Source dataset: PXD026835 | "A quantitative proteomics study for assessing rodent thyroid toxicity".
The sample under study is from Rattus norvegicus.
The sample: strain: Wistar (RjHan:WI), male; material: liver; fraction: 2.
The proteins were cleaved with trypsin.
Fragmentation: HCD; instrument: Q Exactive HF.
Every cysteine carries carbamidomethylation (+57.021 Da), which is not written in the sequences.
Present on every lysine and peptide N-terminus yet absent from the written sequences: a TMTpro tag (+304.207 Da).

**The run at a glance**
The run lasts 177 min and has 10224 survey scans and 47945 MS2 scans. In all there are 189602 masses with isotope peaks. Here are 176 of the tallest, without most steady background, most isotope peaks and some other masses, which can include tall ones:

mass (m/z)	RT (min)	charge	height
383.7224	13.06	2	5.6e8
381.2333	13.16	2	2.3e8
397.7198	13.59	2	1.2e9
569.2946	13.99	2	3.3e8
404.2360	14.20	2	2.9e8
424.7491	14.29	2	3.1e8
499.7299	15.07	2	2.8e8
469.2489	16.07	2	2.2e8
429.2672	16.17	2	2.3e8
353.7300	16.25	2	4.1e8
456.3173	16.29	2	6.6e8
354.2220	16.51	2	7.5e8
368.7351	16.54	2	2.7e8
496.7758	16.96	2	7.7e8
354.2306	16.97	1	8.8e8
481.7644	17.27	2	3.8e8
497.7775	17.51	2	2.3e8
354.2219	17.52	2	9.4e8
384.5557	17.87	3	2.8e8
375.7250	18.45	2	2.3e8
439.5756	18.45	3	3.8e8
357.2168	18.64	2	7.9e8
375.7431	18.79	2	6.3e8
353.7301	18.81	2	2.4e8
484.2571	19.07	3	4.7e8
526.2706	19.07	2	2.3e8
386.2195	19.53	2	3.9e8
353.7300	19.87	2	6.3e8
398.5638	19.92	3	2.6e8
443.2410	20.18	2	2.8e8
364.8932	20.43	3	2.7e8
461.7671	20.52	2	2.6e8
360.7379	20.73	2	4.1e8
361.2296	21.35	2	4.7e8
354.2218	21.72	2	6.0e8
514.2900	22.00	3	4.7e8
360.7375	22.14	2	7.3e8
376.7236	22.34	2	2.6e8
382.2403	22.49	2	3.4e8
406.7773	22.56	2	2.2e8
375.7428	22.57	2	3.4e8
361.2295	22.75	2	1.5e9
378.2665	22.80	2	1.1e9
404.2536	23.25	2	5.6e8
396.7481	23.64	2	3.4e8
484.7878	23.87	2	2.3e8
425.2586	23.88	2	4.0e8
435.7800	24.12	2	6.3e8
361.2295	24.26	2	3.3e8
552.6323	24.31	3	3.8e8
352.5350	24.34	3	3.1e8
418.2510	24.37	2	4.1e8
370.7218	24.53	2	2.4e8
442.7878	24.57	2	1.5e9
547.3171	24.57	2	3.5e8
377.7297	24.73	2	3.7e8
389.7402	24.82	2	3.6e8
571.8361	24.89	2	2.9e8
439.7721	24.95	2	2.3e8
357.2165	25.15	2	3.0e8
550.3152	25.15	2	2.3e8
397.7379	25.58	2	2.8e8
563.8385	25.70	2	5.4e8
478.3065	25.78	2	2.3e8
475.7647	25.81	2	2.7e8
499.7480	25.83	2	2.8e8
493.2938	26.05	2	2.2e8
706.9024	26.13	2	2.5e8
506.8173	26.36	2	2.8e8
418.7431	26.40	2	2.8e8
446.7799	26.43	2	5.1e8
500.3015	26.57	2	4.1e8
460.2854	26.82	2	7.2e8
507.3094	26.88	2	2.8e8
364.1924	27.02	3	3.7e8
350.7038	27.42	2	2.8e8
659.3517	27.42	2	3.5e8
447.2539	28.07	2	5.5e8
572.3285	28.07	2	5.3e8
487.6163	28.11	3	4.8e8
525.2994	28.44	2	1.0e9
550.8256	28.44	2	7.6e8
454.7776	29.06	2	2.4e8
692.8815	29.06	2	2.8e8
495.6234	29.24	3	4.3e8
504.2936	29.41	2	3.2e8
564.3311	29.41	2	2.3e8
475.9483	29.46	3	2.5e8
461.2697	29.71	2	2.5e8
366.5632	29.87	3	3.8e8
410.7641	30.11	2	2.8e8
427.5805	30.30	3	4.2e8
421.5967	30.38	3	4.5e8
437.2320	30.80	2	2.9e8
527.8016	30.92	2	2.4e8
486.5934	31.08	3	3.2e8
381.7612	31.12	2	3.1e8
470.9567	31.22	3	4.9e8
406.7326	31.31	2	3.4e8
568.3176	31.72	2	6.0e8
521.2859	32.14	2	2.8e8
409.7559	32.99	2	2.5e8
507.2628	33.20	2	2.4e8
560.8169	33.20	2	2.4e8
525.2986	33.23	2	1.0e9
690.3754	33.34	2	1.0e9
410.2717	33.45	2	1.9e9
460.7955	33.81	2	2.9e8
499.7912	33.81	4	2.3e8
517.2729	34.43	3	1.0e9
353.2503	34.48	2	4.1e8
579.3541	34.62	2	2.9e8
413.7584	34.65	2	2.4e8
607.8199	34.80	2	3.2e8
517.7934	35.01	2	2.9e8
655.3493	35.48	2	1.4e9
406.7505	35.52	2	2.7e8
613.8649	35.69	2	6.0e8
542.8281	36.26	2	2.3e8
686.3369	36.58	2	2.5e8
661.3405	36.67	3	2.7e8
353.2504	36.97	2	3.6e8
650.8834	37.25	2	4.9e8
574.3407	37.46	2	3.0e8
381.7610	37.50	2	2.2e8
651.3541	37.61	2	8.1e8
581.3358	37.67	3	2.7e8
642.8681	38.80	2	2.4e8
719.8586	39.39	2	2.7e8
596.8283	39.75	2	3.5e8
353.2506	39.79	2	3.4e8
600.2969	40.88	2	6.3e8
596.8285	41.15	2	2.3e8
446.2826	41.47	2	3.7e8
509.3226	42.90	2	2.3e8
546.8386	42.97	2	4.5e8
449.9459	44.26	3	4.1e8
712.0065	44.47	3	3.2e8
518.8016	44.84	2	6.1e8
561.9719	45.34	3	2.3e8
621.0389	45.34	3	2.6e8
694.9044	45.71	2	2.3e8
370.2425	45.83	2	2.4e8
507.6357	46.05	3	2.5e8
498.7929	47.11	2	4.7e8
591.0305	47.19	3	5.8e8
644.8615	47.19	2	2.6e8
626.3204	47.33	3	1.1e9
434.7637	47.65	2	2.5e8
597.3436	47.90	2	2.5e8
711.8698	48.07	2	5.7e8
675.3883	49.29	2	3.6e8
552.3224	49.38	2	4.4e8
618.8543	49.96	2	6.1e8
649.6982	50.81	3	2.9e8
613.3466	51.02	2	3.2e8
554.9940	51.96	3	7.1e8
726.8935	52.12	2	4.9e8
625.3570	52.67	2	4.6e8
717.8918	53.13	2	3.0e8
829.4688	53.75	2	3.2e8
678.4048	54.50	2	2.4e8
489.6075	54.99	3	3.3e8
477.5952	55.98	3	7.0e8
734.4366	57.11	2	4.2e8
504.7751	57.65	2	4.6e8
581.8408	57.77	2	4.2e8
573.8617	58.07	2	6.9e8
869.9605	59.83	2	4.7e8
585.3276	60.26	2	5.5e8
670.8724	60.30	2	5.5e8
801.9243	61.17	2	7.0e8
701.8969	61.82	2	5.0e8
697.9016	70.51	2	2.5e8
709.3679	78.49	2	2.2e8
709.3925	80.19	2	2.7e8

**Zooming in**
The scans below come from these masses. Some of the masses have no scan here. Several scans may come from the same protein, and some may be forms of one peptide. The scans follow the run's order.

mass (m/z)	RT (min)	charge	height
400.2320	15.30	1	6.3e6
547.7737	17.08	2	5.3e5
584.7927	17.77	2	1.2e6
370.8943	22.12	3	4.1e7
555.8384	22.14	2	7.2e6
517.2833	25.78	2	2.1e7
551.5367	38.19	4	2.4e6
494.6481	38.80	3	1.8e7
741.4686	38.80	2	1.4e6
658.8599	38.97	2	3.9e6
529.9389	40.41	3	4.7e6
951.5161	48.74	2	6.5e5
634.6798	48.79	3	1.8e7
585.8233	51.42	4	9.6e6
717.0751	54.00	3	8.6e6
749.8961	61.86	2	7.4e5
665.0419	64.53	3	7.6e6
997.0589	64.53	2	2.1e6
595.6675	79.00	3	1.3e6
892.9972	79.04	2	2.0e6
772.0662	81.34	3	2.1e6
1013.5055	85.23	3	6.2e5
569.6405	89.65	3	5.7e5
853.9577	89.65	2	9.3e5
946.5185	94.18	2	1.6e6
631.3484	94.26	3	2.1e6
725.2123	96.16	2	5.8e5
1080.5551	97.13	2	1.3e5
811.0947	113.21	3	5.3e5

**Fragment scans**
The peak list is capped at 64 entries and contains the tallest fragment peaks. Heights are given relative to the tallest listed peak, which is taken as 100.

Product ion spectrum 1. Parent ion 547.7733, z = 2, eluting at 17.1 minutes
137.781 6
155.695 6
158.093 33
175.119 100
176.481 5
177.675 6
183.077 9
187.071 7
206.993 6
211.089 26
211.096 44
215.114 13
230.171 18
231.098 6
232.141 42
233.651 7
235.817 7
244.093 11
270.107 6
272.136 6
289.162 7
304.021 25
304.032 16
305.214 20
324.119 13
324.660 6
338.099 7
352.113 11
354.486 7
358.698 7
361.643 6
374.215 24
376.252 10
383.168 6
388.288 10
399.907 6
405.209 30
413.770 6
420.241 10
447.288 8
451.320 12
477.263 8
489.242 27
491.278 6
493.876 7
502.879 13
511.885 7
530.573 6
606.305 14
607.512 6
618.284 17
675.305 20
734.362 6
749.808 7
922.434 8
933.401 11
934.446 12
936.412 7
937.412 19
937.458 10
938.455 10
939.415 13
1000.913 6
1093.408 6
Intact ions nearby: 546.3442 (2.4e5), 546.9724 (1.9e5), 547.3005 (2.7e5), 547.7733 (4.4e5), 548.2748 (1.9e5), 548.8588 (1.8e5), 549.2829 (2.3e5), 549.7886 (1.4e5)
Interpreted peaks: 175.119 -> y1+; 374.215 -> y3+; 489.242 -> y4+; 675.305 -> y6+; 420.241 -> b1+; 491.278 -> b2+; 606.305 -> b3+; 158.093 -> y1-NH3+; 305.214 -> tag ion
Peptide matches:
1) DADDQAR (prob. 90%)
From: Eyes absent homolog (Eya3, A0A0G2JZ01)

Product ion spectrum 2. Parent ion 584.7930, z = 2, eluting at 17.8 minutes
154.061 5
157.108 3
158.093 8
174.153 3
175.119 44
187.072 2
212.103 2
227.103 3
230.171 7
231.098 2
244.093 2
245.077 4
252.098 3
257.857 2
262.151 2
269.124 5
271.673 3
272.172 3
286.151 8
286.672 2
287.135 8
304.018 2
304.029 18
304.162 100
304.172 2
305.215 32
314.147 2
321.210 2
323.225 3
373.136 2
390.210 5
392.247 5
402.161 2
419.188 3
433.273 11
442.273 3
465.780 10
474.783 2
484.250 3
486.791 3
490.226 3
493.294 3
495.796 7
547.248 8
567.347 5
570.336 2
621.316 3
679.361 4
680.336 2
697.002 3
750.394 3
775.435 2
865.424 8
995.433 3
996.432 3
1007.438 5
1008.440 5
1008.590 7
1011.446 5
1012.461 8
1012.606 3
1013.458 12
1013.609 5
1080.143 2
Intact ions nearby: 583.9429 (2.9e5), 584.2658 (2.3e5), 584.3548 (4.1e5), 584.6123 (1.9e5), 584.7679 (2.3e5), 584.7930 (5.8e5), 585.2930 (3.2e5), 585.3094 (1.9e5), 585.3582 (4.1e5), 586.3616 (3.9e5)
Interpreted peaks: 175.119 -> y1+; 304.162 -> y2+; 419.188 -> y3+; 490.226 -> y4+; 547.248 -> y5+; 392.247 -> b1+; 493.294 -> b2+; 679.361 -> b4+; 750.394 -> b5+; 865.424 -> b6+; 157.108 -> y1-H2O+; 158.093 -> y1-NH3+; 286.151 -> y2-H2O+; 287.135 -> y2-NH3+; 402.161 -> y3-NH3+; 187.072 -> int EG; 231.098 -> int TE; 244.093 -> int GAD; 245.077 -> int DE; 373.136 -> int EGAD; 305.215 -> tag ion
Peptide matches:
1) STEGADER (prob. 99%)
From: RNA uridylyltransferase (Tut7, A0A8I6GE00)

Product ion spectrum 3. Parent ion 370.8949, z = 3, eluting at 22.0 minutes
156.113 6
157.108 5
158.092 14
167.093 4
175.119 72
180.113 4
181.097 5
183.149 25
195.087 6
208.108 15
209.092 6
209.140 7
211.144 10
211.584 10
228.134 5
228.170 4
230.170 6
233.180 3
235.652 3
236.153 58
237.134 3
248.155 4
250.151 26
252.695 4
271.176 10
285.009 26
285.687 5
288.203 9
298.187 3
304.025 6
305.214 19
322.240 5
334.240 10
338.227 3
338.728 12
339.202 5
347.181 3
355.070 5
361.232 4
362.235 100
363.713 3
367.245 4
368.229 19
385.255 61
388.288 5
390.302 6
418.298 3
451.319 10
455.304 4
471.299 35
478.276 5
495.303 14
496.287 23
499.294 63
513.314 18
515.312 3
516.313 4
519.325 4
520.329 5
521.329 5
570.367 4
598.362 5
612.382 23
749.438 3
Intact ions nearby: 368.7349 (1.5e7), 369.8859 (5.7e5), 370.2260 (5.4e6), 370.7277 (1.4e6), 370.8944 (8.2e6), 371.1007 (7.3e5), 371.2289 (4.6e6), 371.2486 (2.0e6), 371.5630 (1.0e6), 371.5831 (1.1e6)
Interpreted peaks: 175.119 -> y1+; 288.203 -> y2+; 385.255 -> y3+; 513.314 -> y4+; 612.382 -> y5+; 749.438 -> y6+; 362.235 -> b1+; 499.294 -> b2+; 250.151 -> b2++; 598.362 -> b3+; 363.713 -> b4++; 157.108 -> y1-H2O+; 158.092 -> y1-NH3+; 271.176 -> y2-NH3+; 367.245 -> y3-H2O+; 368.229 -> y3-NH3+; 495.303 -> y4-H2O+; 496.287 -> y4-NH3+; 334.240 -> a1+; 471.299 -> a2+; 570.367 -> a3+; 183.149 -> int PI-CO; 209.140 -> int HV-CO; 211.144 -> int PI; 228.134 -> int VQ; 237.134 -> int HV; 339.202 -> int QPI; 305.214 -> tag ion
Peptide matches:
1) GHVQPIR (prob. 99%)
From: Small ribosomal subunit protein eS26 (Rps26, P62856)

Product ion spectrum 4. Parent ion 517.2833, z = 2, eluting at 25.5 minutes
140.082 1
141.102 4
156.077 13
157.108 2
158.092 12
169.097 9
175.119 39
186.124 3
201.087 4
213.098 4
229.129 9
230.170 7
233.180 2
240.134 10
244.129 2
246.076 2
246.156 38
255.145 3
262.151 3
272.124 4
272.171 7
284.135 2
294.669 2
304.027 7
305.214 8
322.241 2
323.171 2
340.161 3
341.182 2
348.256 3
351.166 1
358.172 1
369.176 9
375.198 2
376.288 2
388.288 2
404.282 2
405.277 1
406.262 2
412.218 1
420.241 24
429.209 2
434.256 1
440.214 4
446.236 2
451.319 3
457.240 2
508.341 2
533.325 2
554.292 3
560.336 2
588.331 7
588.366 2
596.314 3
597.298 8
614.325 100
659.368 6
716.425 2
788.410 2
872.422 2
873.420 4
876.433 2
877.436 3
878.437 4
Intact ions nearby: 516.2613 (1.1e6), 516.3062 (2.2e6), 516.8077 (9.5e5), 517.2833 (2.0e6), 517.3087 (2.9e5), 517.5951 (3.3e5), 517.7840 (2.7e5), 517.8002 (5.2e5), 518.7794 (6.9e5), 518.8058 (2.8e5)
Interpreted peaks: 175.119 -> y1+; 246.156 -> y2+; 375.198 -> y3+; 446.236 -> y4+; 614.325 -> y6+; 420.241 -> b1+; 588.331 -> b3+; 659.368 -> b4+; 788.410 -> b5+; 157.108 -> y1-H2O+; 158.092 -> y1-NH3+; 229.129 -> y2-NH3+; 358.172 -> y3-NH3+; 429.209 -> y4-NH3+; 596.314 -> y6-H2O+; 597.298 -> y6-NH3+; 560.336 -> a3+; 141.102 -> int PA-CO; 169.097 -> int PA; 201.087 -> int AE; 240.134 -> int PAA; 272.124 -> int AAE; 369.176 -> int PAAE; 440.214 -> int PAAEA; 305.214 -> tag ion
Peptide matches:
1) DPAAEAR (prob. 98%)
From: Dolichyl-diphosphooligosaccharide--protein glycosyltransferase subunit 1 (Rpn1, P07153)

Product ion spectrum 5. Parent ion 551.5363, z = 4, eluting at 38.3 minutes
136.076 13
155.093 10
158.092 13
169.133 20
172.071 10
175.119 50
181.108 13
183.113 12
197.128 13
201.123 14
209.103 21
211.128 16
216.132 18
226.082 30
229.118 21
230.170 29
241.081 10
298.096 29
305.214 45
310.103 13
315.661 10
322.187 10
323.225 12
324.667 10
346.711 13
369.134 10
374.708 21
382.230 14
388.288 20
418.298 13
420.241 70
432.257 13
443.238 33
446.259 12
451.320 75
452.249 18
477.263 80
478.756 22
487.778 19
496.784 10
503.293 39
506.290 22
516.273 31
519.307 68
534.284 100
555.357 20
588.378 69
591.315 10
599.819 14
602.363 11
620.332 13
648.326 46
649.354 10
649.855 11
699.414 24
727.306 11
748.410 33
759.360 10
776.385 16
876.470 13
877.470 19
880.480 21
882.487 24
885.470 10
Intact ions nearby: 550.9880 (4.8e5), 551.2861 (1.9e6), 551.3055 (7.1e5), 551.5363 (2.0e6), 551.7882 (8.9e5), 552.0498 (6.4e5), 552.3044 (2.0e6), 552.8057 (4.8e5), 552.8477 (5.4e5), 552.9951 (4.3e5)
Interpreted peaks: 451.320 -> y1+; 588.378 -> y2+; 748.410 -> y3+; 374.708 -> y3++; 885.470 -> y4+; 443.238 -> y4++; 478.756 -> y5++; 599.819 -> y7++; 649.354 -> y8++; 420.241 -> b1+; 477.263 -> b2+; 534.284 -> b3+; 648.326 -> b4+; 776.385 -> b5+; 516.273 -> b3-H2O+; 759.360 -> b5-NH3+; 506.290 -> a3+; 620.332 -> a4+; 172.071 -> int GN; 181.108 -> int AH-CO; 201.123 -> int EV-CO; 209.103 -> int AH; 229.118 -> int EV; 298.096 -> int HC; 322.187 -> int IAH; 369.134 -> int AHC; 305.214 -> tag ion; 649.855 -> y8++ 13C
Peptide matches:
1) N[Deamidated]GGNQEVEIAHCHK with an M+1 precursor (prob. 90%)
From: cAMP-dependent protein kinase type II-alpha regulatory subunit (Prkar2a, P12368)

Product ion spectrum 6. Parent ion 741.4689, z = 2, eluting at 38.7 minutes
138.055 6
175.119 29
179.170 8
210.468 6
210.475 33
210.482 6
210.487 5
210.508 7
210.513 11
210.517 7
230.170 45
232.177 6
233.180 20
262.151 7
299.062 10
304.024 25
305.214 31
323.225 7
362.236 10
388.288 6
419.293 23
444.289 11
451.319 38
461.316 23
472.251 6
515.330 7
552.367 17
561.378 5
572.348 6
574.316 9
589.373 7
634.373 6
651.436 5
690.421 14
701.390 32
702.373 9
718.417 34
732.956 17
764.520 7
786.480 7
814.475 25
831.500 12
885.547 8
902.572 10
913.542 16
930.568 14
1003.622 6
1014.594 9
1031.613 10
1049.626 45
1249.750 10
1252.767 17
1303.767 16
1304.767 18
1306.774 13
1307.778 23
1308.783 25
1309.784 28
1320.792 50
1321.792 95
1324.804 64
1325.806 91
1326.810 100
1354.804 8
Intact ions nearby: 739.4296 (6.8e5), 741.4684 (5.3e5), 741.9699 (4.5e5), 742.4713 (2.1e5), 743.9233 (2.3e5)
Interpreted peaks: 451.319 -> y1+; 552.367 -> y2+; 651.436 -> y3+; 764.520 -> y4+; 461.316 -> b1+; 589.373 -> b2+; 718.417 -> b3+; 831.500 -> b4+; 930.568 -> b5+; 1031.613 -> b6+; 572.348 -> b2-NH3+; 701.390 -> b3-NH3+; 814.475 -> b4-NH3+; 913.542 -> b5-NH3+; 1014.594 -> b6-NH3+; 561.378 -> a2+; 690.421 -> a3+; 902.572 -> a5+; 1003.622 -> a6+; 732.956 -> precursor-NH3++; 305.214 -> tag ion
Peptide matches:
1) RQELVTK (prob. 99%)
From: Dolichyl-diphosphooligosaccharide--protein glycosyltransferase subunit 1 (Rpn1, P07153)

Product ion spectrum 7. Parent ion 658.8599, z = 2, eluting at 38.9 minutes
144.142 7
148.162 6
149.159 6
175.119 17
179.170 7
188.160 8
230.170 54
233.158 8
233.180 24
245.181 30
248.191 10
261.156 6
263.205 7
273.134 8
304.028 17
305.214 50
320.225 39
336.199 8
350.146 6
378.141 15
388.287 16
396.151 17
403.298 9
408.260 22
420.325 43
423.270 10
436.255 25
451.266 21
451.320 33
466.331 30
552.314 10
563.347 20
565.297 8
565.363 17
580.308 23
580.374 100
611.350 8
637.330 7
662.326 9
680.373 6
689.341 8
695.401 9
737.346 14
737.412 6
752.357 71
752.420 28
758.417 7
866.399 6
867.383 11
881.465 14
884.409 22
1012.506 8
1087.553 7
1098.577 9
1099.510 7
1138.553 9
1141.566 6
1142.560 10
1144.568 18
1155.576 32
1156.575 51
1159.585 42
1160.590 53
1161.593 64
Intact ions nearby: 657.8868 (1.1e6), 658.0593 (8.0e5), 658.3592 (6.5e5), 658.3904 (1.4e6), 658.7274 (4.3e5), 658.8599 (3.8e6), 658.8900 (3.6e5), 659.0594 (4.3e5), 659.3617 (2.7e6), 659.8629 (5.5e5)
Interpreted peaks: 175.119 -> y1+; 451.266 -> y3+; 580.308 -> y4+; 881.465 -> y7+; 436.255 -> b1+; 737.412 -> b4+; 408.260 -> a1+; 305.214 -> tag ion
Peptide matches:
1) MTLSEIYR (prob. 60%)
From: Forkhead box J2 (Foxj2, A0A0G2JW18), if the peptide is right

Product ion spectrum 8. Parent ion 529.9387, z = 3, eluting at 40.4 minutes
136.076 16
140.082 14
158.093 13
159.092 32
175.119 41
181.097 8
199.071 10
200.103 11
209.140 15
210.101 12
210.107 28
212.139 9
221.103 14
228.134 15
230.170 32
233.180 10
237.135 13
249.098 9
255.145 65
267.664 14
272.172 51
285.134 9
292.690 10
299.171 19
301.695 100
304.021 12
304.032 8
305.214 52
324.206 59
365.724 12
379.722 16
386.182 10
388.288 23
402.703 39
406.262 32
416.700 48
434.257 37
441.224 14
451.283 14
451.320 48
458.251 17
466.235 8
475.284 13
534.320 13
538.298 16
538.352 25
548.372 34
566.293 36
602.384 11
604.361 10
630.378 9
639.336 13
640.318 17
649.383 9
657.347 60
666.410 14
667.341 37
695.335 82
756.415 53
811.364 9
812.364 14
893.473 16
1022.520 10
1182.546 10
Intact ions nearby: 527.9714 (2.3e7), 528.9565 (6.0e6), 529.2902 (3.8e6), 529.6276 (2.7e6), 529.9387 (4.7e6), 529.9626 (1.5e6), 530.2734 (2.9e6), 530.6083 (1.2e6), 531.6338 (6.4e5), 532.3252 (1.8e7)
Interpreted peaks: 175.119 -> y1+; 272.172 -> y2+; 458.251 -> y3+; 657.347 -> y5+; 756.415 -> y6+; 893.473 -> y7+; 1022.520 -> y8+; 1182.546 -> y9+; 406.262 -> b1+; 566.293 -> b2+; 695.335 -> b3+; 416.700 -> b4++; 466.235 -> b5++; 158.093 -> y1-NH3+; 255.145 -> y2-NH3+; 441.224 -> y3-NH3+; 640.318 -> y5-NH3+; 538.298 -> a2+; 667.341 -> a3+; 200.103 -> int QA; 209.140 -> int HV-CO; 228.134 -> int VQ; 237.135 -> int HV; 299.171 -> int VQA; 386.182 -> int QAW; 159.092 -> immonium W; 305.214 -> tag ion
Peptide matches:
1) TCEHVQAWPR (prob. 99%)
From: Cytochrome P450 1A2 (Cyp1a2, P04799)

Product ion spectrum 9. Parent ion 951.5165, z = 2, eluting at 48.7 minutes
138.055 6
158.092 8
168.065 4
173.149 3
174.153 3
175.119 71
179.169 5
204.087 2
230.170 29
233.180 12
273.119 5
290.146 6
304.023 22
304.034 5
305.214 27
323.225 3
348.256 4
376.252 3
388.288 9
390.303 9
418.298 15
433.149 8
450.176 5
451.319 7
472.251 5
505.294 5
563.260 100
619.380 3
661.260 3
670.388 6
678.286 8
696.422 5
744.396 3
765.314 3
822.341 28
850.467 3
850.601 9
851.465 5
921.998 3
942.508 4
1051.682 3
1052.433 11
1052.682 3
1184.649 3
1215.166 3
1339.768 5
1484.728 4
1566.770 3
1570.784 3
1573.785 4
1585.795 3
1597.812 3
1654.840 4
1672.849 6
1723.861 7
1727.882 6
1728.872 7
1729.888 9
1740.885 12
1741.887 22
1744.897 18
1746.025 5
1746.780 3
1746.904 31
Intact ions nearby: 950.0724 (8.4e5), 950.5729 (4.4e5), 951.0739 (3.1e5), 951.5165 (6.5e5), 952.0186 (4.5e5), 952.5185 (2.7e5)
Interpreted peaks: 175.119 -> y1+; 290.146 -> y2+; 450.176 -> y3+; 563.260 -> y4+; 678.286 -> y5+; 765.314 -> y6+; 822.341 -> y7+; 1052.433 -> y9+; 1484.728 -> y10+; 418.298 -> b1+; 850.601 -> b2+; 1339.768 -> b7+; 670.388 -> b7++; 158.092 -> y1-NH3+; 273.119 -> y2-NH3+; 433.149 -> y3-NH3+; 661.260 -> y5-NH3+; 390.303 -> a1+; 942.508 -> precursor-H2O++; 305.214 -> tag ion
Peptide matches:
1) LKTEGSDLCDR (prob. 99%)
From: Dolichyl-diphosphooligosaccharide--protein glycosyltransferase subunit 1 (Rpn1, P07153)

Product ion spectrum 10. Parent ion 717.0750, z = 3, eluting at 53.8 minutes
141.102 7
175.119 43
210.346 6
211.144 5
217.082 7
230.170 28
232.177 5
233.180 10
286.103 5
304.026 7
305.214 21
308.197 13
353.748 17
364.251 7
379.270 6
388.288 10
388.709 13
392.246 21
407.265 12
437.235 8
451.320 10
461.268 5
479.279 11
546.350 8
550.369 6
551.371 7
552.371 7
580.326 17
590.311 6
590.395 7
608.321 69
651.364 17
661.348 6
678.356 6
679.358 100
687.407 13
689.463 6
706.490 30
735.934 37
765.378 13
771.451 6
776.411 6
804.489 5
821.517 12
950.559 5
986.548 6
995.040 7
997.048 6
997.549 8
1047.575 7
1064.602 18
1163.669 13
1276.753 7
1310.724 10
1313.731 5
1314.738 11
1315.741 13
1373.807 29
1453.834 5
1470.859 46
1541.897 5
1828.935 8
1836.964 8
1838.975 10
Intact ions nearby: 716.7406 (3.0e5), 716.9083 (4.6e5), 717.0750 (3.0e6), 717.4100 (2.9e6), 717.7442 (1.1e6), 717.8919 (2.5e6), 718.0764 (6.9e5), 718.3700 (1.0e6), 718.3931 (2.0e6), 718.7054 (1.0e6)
Interpreted peaks: 175.119 -> y1+; 706.490 -> y3+; 353.748 -> y3++; 821.517 -> y4+; 950.559 -> y5+; 1064.602 -> y6+; 1163.669 -> y7+; 1276.753 -> y8+; 1373.807 -> y9+; 687.407 -> y9++; 1470.859 -> y10+; 735.934 -> y10++; 1541.897 -> y11+; 771.451 -> y11++; 392.246 -> b1+; 479.279 -> b2+; 608.321 -> b3+; 679.358 -> b4+; 776.411 -> b5+; 986.548 -> b7+; 590.395 -> y2-NH3+; 689.463 -> y3-NH3+; 804.489 -> y4-NH3+; 1047.575 -> y6-NH3+; 1453.834 -> y10-NH3+; 461.268 -> b2-H2O+; 590.311 -> b3-H2O+; 661.348 -> b4-H2O+; 364.251 -> a1+; 580.326 -> a3+; 651.364 -> a4+; 211.144 -> int PL; 217.082 -> int SE; 308.197 -> int PPL; 407.265 -> int PPLV; 305.214 -> tag ion
Peptide matches:
1) SSEAPPLVNEDVKR (prob. 99%)
From: Dolichyl-diphosphooligosaccharide--protein glycosyltransferase subunit 1 (Rpn1, P07153)

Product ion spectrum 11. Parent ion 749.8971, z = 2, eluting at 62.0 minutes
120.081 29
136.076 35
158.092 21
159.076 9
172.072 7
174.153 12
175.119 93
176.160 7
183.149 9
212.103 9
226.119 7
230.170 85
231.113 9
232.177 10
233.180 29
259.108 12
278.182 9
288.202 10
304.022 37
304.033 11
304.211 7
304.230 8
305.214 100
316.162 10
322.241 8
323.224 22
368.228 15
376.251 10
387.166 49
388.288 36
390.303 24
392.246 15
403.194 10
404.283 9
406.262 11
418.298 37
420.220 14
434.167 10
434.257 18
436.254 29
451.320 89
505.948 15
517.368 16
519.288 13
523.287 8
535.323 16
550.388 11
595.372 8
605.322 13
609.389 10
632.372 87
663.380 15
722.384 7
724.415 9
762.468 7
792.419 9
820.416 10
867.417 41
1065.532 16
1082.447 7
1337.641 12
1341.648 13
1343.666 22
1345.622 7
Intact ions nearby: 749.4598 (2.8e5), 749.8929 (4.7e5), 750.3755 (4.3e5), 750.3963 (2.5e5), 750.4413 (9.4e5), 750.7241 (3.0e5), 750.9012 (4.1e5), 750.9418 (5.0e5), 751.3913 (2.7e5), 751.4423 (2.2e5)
Interpreted peaks: 175.119 -> y1+; 420.220 -> y4+; 519.288 -> y5+; 632.372 -> y6+; 1065.532 -> y10+; 434.257 -> b1+; 605.322 -> b3+; 867.417 -> b5+; 158.092 -> y1-NH3+; 316.162 -> y3-NH3+; 403.194 -> y4-NH3+; 406.262 -> a1+; 434.167 -> int GNFD; 120.081 -> immonium F; 305.214 -> tag ion
Peptide matches:
1) EGNFDIVSGTR (prob. 99%)
From: Dolichol-phosphate mannosyltransferase subunit 1 (Dpm1, A6JXN5)

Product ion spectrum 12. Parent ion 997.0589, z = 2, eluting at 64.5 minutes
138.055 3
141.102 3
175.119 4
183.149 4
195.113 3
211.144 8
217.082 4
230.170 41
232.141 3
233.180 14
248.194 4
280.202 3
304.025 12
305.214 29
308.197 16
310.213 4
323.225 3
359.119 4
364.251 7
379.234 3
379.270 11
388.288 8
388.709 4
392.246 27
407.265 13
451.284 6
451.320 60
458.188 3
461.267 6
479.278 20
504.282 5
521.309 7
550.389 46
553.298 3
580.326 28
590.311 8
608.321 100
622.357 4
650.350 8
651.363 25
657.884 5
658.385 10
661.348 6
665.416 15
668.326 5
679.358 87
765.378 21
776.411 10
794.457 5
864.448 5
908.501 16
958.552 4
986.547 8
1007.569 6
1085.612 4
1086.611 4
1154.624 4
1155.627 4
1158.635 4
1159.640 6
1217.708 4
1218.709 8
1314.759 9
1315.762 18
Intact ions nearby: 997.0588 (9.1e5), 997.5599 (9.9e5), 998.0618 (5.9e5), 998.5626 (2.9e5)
Relative to scan 10, the neutral mass is about 156.10 Da lighter. Shared peaks include scan 10's b1+, b2+, b3+, b4+, b5+ and b7+. Shifted by that mass: scan 10's y3+ to 550.389 (y2+ here), y4+ to 665.416 (y3+ here), y5+ to 794.457 (y4+ here), y6+ to 908.501 (y5+ here), y7+ to 1007.569 (y6+ here).
Interpreted peaks: 451.320 -> y1+; 550.389 -> y2+; 665.416 -> y3+; 794.457 -> y4+; 908.501 -> y5+; 1007.569 -> y6+; 1217.708 -> y8+; 1314.759 -> y9+; 657.884 -> y9++; 392.246 -> b1+; 479.278 -> b2+; 608.321 -> b3+; 679.358 -> b4+; 776.411 -> b5+; 986.547 -> b7+; 1085.612 -> b8+; 461.267 -> b2-H2O+; 590.311 -> b3-H2O+; 661.348 -> b4-H2O+; 364.251 -> a1+; 451.284 -> a2+; 580.326 -> a3+; 651.363 -> a4+; 958.552 -> a7+; 183.149 -> int PL-CO; 195.113 -> int PP; 211.144 -> int PL; 217.082 -> int SE; 308.197 -> int PPL; 310.213 -> int PLV; 359.119 -> int NED; 379.234 -> int APPL; 407.265 -> int PPLV; 458.188 -> int VNED; 521.309 -> int PPLVN; 553.298 -> int PLVNE; 650.350 -> int PPLVNE; 668.326 -> int PLVNED; 305.214 -> tag ion; 1086.611 -> b8+ 13C
Peptide matches:
1) SSEAPPLVNEDVK (prob. 99%)
From: Dolichyl-diphosphooligosaccharide--protein glycosyltransferase subunit 1 (Rpn1, P07153)

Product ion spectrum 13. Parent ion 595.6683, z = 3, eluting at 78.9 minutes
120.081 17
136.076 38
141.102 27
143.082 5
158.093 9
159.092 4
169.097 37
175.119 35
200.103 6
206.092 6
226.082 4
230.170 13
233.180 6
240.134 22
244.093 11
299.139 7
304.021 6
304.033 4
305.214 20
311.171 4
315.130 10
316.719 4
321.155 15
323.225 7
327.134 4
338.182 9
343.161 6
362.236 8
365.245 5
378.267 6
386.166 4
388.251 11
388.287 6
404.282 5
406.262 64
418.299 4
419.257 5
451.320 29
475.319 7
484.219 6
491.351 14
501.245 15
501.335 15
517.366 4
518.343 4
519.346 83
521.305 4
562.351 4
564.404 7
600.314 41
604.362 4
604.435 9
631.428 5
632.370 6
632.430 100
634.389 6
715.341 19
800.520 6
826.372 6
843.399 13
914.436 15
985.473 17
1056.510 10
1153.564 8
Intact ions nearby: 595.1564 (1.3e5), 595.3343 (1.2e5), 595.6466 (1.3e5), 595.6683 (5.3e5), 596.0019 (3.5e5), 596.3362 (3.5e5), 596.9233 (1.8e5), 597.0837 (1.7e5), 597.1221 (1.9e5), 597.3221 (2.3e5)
Interpreted peaks: 175.119 -> y1+; 338.182 -> y2+; 501.245 -> y3+; 600.314 -> y4+; 715.341 -> y5+; 843.399 -> y6+; 914.436 -> y7+; 985.473 -> y8+; 1056.510 -> y9+; 1153.564 -> y10+; 406.262 -> b1+; 519.346 -> b2+; 632.430 -> b3+; 800.520 -> b5+; 158.093 -> y1-NH3+; 321.155 -> y2-NH3+; 484.219 -> y3-NH3+; 826.372 -> y6-NH3+; 501.335 -> b2-H2O+; 378.267 -> a1+; 491.351 -> a2+; 604.435 -> a3+; 141.102 -> int PA-CO; 143.082 -> int AA; 169.097 -> int PA; 200.103 -> int AQ; 240.134 -> int PAA; 244.093 -> int QD; 299.139 -> int YY-CO; 311.171 -> int PAAA; 315.130 -> int AQD; 327.134 -> int YY; 343.161 -> int QDV; 386.166 -> int AAQD; 136.076 -> immonium Y; 305.214 -> tag ion
Peptide matches:
1) TILPAAAQDVYYR (prob. 99%)
From: Dolichyl-diphosphooligosaccharide--protein glycosyltransferase subunit 1 (Rpn1, P07153)

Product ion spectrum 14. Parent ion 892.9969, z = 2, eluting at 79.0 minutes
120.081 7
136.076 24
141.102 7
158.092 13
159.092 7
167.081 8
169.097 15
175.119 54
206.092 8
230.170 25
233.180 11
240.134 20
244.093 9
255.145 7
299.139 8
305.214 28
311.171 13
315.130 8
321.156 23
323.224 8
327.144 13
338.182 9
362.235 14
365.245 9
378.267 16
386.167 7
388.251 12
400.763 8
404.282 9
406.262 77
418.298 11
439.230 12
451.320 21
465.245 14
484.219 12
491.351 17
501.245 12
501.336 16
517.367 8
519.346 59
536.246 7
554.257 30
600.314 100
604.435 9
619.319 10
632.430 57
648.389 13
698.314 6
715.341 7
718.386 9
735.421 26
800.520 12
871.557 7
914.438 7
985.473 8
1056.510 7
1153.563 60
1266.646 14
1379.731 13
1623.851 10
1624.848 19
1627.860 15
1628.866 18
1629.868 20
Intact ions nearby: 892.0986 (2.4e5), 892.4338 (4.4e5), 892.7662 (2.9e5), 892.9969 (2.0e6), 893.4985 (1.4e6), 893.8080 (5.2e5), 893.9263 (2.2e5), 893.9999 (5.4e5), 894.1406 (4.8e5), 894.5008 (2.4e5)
The same neutral mass as scan 13, at another charge and at about the same time. Shared peaks include scan 13's y2+, y3+, y4+, y5+, y7+, y8+, y9+ and y10+.
Interpreted peaks: 175.119 -> y1+; 338.182 -> y2+; 501.245 -> y3+; 600.314 -> y4+; 715.341 -> y5+; 914.438 -> y7+; 985.473 -> y8+; 1056.510 -> y9+; 1153.563 -> y10+; 1266.646 -> y11+; 1379.731 -> y12+; 406.262 -> b1+; 519.346 -> b2+; 632.430 -> b3+; 800.520 -> b5+; 871.557 -> b6+; 158.092 -> y1-NH3+; 321.156 -> y2-NH3+; 484.219 -> y3-NH3+; 698.314 -> y5-NH3+; 501.336 -> b2-H2O+; 378.267 -> a1+; 491.351 -> a2+; 604.435 -> a3+; 141.102 -> int PA-CO; 169.097 -> int PA; 240.134 -> int PAA; 244.093 -> int QD; 311.171 -> int PAAA; 315.130 -> int AQD; 386.167 -> int AAQD; 439.230 -> int PAAAQ; 554.257 -> int PAAAQD; 136.076 -> immonium Y; 305.214 -> tag ion
Peptide matches:
1) TILPAAAQDVYYR (prob. 99%)
From: Dolichyl-diphosphooligosaccharide--protein glycosyltransferase subunit 1 (Rpn1, P07153)

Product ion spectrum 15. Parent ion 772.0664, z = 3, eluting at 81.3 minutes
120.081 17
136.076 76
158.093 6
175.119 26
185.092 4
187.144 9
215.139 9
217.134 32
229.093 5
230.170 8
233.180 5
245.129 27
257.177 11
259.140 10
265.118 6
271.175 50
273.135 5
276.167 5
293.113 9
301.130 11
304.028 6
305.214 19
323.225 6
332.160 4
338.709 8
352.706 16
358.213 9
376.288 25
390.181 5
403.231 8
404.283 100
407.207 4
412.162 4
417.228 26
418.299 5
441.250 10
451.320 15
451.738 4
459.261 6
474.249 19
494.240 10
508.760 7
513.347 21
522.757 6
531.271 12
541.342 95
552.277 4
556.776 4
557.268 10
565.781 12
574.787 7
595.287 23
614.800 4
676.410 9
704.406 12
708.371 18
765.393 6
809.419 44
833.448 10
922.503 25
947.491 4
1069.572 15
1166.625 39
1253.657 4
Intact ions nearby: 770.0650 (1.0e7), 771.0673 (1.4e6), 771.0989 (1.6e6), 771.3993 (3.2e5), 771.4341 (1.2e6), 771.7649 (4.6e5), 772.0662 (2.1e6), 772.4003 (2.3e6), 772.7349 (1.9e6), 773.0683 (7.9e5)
Interpreted peaks: 175.119 -> y1+; 276.167 -> y2+; 407.207 -> y3+; 494.240 -> y4+; 595.287 -> y5+; 708.371 -> y6+; 809.419 -> y7+; 922.503 -> y8+; 1069.572 -> y9+; 1166.625 -> y10+; 1253.657 -> y11+; 404.283 -> b1+; 541.342 -> b2+; 271.175 -> b2++; 704.406 -> b3+; 352.706 -> b3++; 833.448 -> b4+; 417.228 -> b4++; 947.491 -> b5+; 474.249 -> b5++; 531.271 -> b6++; 574.787 -> b7++; 158.093 -> y1-NH3+; 259.140 -> y2-NH3+; 390.181 -> y3-NH3+; 522.757 -> b6-NH3++; 565.781 -> b7-H2O++; 614.800 -> b8-NH3++; 376.288 -> a1+; 513.347 -> a2+; 676.410 -> a3+; 185.092 -> int SP; 187.144 -> int LT-CO; 215.139 -> int LT; 217.134 -> int PF-CO; 229.093 -> int NN; 245.129 -> int PF; 265.118 -> int YE-CO; 273.135 -> int HY-CO; 293.113 -> int YE; 301.130 -> int HY; 332.160 -> int SPF; 358.213 -> int PFL; 459.261 -> int PFLT; 120.081 -> immonium F; 136.076 -> immonium Y; 305.214 -> tag ion
Peptide matches:
1) VHYENNSPFLTITSMTR (prob. 99%)
From: Dolichyl-diphosphooligosaccharide--protein glycosyltransferase subunit 1 (Rpn1, P07153)

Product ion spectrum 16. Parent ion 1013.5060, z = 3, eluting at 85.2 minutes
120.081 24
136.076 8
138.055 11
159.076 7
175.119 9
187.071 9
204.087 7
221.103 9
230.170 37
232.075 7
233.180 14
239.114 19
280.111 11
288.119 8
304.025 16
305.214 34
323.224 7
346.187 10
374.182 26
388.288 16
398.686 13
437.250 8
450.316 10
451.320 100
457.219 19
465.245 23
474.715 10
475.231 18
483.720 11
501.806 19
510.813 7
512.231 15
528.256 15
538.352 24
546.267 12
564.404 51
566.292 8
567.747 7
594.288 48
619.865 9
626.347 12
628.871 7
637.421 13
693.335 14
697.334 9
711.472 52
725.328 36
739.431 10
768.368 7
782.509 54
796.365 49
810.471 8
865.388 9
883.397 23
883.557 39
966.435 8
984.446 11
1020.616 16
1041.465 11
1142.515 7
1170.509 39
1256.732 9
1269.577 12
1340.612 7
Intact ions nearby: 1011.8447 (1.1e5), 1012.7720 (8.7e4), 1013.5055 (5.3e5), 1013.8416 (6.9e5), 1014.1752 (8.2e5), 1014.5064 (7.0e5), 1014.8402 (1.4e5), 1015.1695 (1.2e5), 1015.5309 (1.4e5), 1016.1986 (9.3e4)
Interpreted peaks: 451.320 -> y1+; 538.352 -> y2+; 637.421 -> y3+; 626.347 -> b3+; 739.431 -> b4+; 810.471 -> b5+; 120.081 -> immonium F; 136.076 -> immonium Y; 305.214 -> tag ion
Peptide matches:
1) SFSIASDPTSVSSCYLEEHVSK (prob. 55%)
From: Cytochrome P450 1A2 (Cyp1a2, P04799), if the peptide is right

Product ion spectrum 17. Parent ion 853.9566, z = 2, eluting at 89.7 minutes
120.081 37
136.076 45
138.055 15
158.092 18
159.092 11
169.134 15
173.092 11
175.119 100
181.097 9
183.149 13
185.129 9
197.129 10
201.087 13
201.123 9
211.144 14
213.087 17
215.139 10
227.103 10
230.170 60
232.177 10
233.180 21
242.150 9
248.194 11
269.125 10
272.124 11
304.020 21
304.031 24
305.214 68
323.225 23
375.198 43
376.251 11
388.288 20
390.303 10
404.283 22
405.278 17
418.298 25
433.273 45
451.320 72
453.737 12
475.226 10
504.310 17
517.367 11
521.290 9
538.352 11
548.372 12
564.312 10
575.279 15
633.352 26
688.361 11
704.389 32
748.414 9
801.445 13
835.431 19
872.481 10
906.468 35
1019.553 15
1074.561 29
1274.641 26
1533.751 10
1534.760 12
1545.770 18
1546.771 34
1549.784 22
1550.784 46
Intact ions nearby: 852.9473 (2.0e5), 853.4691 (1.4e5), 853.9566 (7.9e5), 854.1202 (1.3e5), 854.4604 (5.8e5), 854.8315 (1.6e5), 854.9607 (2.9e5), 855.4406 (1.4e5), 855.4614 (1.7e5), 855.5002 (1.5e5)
Interpreted peaks: 175.119 -> y1+; 375.198 -> y3+; 575.279 -> y5+; 688.361 -> y6+; 801.445 -> y7+; 872.481 -> y8+; 1074.561 -> y10+; 1274.641 -> y12+; 433.273 -> b1+; 504.310 -> b2+; 633.352 -> b3+; 704.389 -> b4+; 835.431 -> b5+; 906.468 -> b6+; 1019.553 -> b7+; 158.092 -> y1-NH3+; 405.278 -> a1+; 272.124 -> int AEA; 305.214 -> tag ion
Peptide matches:
1) QAEAMALLAEAER (prob. 99%)
From: Alpha-soluble NSF attachment protein (Napa, P54921)

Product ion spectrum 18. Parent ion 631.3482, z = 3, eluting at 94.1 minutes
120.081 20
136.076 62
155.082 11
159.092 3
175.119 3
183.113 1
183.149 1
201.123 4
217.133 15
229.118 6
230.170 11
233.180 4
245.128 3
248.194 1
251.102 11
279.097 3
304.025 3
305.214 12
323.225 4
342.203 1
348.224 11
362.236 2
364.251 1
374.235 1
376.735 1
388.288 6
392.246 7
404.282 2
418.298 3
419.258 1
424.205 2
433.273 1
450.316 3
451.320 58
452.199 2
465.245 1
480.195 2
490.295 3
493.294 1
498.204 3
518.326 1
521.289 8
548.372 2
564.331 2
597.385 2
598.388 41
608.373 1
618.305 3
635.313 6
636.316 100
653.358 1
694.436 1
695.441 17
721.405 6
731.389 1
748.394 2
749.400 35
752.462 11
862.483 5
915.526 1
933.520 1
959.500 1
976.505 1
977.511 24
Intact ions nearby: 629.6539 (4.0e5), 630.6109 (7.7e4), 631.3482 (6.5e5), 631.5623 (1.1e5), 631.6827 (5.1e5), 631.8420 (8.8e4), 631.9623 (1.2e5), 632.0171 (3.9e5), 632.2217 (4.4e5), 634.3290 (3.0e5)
Interpreted peaks: 451.320 -> y1+; 598.388 -> y2+; 695.441 -> y3+; 348.224 -> y3++; 752.462 -> y4+; 376.735 -> y4++; 915.526 -> y5+; 392.246 -> b1+; 521.289 -> b2+; 636.316 -> b3+; 749.400 -> b4+; 862.483 -> b5+; 977.511 -> b6+; 618.305 -> b3-H2O+; 731.389 -> b4-H2O+; 959.500 -> b6-H2O+; 364.251 -> a1+; 493.294 -> a2+; 721.405 -> a4+; 155.082 -> int GP; 201.123 -> int DI-CO; 217.133 -> int PF-CO; 229.118 -> int DI; 245.128 -> int PF; 251.102 -> int DY-CO; 279.097 -> int DY; 342.203 -> int DIL; 120.081 -> immonium F; 136.076 -> immonium Y; 305.214 -> tag ion
Peptide matches:
1) SEDILDYGPFK (prob. 99%)
From: Dolichyl-diphosphooligosaccharide--protein glycosyltransferase subunit 1 (Rpn1, P07153)

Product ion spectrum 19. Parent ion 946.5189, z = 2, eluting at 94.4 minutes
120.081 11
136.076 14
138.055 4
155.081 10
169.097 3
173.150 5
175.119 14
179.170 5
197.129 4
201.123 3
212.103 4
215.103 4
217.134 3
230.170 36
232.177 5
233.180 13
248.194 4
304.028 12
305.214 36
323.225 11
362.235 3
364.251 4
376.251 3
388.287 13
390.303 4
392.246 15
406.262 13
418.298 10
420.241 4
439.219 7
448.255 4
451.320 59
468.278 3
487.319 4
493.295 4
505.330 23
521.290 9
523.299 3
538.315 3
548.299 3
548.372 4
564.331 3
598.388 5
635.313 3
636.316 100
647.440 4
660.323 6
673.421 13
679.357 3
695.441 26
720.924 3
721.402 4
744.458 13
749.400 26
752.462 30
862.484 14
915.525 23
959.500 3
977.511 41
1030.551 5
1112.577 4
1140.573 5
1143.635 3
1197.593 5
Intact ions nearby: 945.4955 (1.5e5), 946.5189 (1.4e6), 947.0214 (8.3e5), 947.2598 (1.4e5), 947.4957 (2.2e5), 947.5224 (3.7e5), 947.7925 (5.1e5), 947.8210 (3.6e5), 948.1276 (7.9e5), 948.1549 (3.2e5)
The same neutral mass as scan 18, at another charge and at about the same time. Shared peaks include scan 18's b4+, b5+, b6+, y1+, y2+, y3+, y4+ and y5+.
Interpreted peaks: 451.320 -> y1+; 598.388 -> y2+; 695.441 -> y3+; 752.462 -> y4+; 915.525 -> y5+; 1030.551 -> y6+; 1143.635 -> y7+; 392.246 -> b1+; 521.290 -> b2+; 636.316 -> b3+; 749.400 -> b4+; 862.484 -> b5+; 977.511 -> b6+; 1140.573 -> b7+; 1197.593 -> b8+; 959.500 -> b6-H2O+; 364.251 -> a1+; 493.295 -> a2+; 721.402 -> a4+; 1112.577 -> a7+; 155.081 -> int GP; 120.081 -> immonium F; 136.076 -> immonium Y; 305.214 -> tag ion
Peptide matches:
1) SEDILDYGPFK (prob. 99%)
From: Dolichyl-diphosphooligosaccharide--protein glycosyltransferase subunit 1 (Rpn1, P07153)

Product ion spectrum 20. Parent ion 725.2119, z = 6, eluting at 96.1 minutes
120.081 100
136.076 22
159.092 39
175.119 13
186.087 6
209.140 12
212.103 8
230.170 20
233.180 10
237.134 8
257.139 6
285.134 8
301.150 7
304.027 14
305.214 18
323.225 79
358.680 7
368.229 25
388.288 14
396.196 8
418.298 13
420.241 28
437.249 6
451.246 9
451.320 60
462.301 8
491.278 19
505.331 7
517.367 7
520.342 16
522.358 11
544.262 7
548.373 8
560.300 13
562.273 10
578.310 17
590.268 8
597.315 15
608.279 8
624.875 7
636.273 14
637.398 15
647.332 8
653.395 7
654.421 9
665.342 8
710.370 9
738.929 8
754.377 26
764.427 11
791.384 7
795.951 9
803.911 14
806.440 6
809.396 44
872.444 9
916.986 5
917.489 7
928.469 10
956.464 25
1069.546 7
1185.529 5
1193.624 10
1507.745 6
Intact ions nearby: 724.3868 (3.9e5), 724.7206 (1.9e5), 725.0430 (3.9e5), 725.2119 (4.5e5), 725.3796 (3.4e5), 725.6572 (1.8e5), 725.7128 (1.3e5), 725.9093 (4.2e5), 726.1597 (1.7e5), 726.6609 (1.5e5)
Interpreted peaks: no assignments
Peptide matches: no confident match

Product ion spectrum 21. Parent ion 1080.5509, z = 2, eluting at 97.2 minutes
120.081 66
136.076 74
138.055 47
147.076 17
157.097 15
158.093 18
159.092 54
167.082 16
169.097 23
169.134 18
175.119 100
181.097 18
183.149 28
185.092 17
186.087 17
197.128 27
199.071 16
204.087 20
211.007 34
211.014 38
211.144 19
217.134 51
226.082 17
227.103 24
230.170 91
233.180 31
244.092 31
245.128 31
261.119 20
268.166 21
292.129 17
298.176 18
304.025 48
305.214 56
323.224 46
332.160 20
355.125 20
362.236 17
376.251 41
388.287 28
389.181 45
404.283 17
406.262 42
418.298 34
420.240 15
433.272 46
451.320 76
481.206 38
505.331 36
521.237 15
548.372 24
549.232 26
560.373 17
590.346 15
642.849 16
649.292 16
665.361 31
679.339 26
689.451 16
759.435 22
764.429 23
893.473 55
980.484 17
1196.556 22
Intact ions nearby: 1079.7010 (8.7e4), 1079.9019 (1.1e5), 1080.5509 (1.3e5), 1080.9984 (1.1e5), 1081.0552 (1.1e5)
Interpreted peaks: 175.119 -> y1+; 433.272 -> b1+; 679.339 -> b3+; 158.093 -> y1-NH3+; 120.081 -> immonium F; 136.076 -> immonium Y; 305.214 -> tag ion
Peptide matches:
1) QMDYTVGEVPISFVDR (prob. 60%)
From: Dolichol-phosphate mannosyltransferase subunit 1 (Dpm1, A6JXN5), if the peptide is right

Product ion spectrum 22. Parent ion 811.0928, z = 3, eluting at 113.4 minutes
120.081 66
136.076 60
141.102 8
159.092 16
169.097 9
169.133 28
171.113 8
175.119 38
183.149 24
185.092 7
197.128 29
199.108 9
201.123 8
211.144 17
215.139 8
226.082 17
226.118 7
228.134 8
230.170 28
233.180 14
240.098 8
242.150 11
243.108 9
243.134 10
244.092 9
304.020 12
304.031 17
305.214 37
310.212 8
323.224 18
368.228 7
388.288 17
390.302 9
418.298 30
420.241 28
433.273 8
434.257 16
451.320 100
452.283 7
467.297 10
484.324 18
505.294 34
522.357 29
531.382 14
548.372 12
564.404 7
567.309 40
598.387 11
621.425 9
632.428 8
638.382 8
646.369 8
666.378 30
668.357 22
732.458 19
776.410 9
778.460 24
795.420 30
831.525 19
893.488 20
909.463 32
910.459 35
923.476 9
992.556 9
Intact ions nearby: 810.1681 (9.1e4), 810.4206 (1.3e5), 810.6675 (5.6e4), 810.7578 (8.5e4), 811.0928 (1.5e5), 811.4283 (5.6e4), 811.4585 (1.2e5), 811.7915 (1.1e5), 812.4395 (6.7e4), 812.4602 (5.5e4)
Interpreted peaks: 175.119 -> y1+; 484.324 -> y4+; 778.460 -> y6+; 893.488 -> y7+; 992.556 -> y8+; 420.241 -> b1+; 567.309 -> b2+; 666.378 -> b3+; 795.420 -> b4+; 909.463 -> b5+; 467.297 -> y4-NH3+; 923.476 -> y17-H2O++; 638.382 -> a3+; 243.108 -> int GNA; 310.212 -> int PVL; 120.081 -> immonium F; 305.214 -> tag ion; 910.459 -> b5+ 13C
Peptide matches:
1) DFVENVTSGNAVDFFPVLR with an M+1 precursor (prob. 98%)
From: Cytochrome P450 1A2 (Cyp1a2, P04799)

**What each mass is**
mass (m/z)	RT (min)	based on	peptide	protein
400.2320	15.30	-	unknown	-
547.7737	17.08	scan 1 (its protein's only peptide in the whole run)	DADDQAR	Eya3 (rests on one peptide)
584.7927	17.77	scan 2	STEGADER	Tut7
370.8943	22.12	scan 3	GHVQPIR	Rps26
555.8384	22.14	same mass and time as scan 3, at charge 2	GHVQPIR	Rps26
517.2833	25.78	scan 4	DPAAEAR	Rpn1
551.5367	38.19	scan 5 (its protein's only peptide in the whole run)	N[Deamidated]GGNQEVEIAHCHK with an M+1 precursor	Prkar2a (rests on one peptide)
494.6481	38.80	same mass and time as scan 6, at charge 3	RQELVTK	Rpn1
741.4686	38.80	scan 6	RQELVTK	Rpn1
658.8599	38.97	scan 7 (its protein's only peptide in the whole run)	MTLSEIYR (uncertain)	Foxj2, if the peptide is right (rests on one peptide)
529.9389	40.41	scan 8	TCEHVQAWPR	Cyp1a2
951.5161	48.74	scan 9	LKTEGSDLCDR	Rpn1
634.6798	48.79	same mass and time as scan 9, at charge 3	LKTEGSDLCDR	Rpn1
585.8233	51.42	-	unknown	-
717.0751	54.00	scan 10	SSEAPPLVNEDVKR	Rpn1
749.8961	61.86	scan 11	EGNFDIVSGTR	Dpm1
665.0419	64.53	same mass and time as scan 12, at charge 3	SSEAPPLVNEDVK	Rpn1
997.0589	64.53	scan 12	SSEAPPLVNEDVK	Rpn1
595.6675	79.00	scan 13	TILPAAAQDVYYR	Rpn1
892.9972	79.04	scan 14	TILPAAAQDVYYR	Rpn1
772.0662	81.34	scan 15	VHYENNSPFLTITSMTR	Rpn1
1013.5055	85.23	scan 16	SFSIASDPTSVSSCYLEEHVSK (uncertain)	Cyp1a2, if the peptide is right
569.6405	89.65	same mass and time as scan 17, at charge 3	QAEAMALLAEAER	Napa
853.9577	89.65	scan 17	QAEAMALLAEAER	Napa
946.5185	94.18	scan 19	SEDILDYGPFK	Rpn1
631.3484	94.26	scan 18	SEDILDYGPFK	Rpn1
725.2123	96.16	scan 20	unknown	-
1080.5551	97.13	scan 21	QMDYTVGEVPISFVDR (uncertain)	Dpm1, if the peptide is right
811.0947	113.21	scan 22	DFVENVTSGNAVDFFPVLR with an M+1 precursor	Cyp1a2

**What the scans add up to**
- Scans 4, 6, 9, 10, 12, 13, 14, 15, 18 and 19: 8 peptides of Dolichyl-diphosphooligosaccharide--protein glycosyltransferase subunit 1 (Rpn1, P07153). These scans cover residues 23-36, 192-202, 214-230, 280-292, 464-470, 535-545 and 591-597 of its 605 residues.
- Scans 8 and 22: 2 peptides of Cytochrome P450 1A2 (Cyp1a2, P04799). These scans cover residues 224-242 and 501-510 of its 513 residues. Scan 16 may belong here too.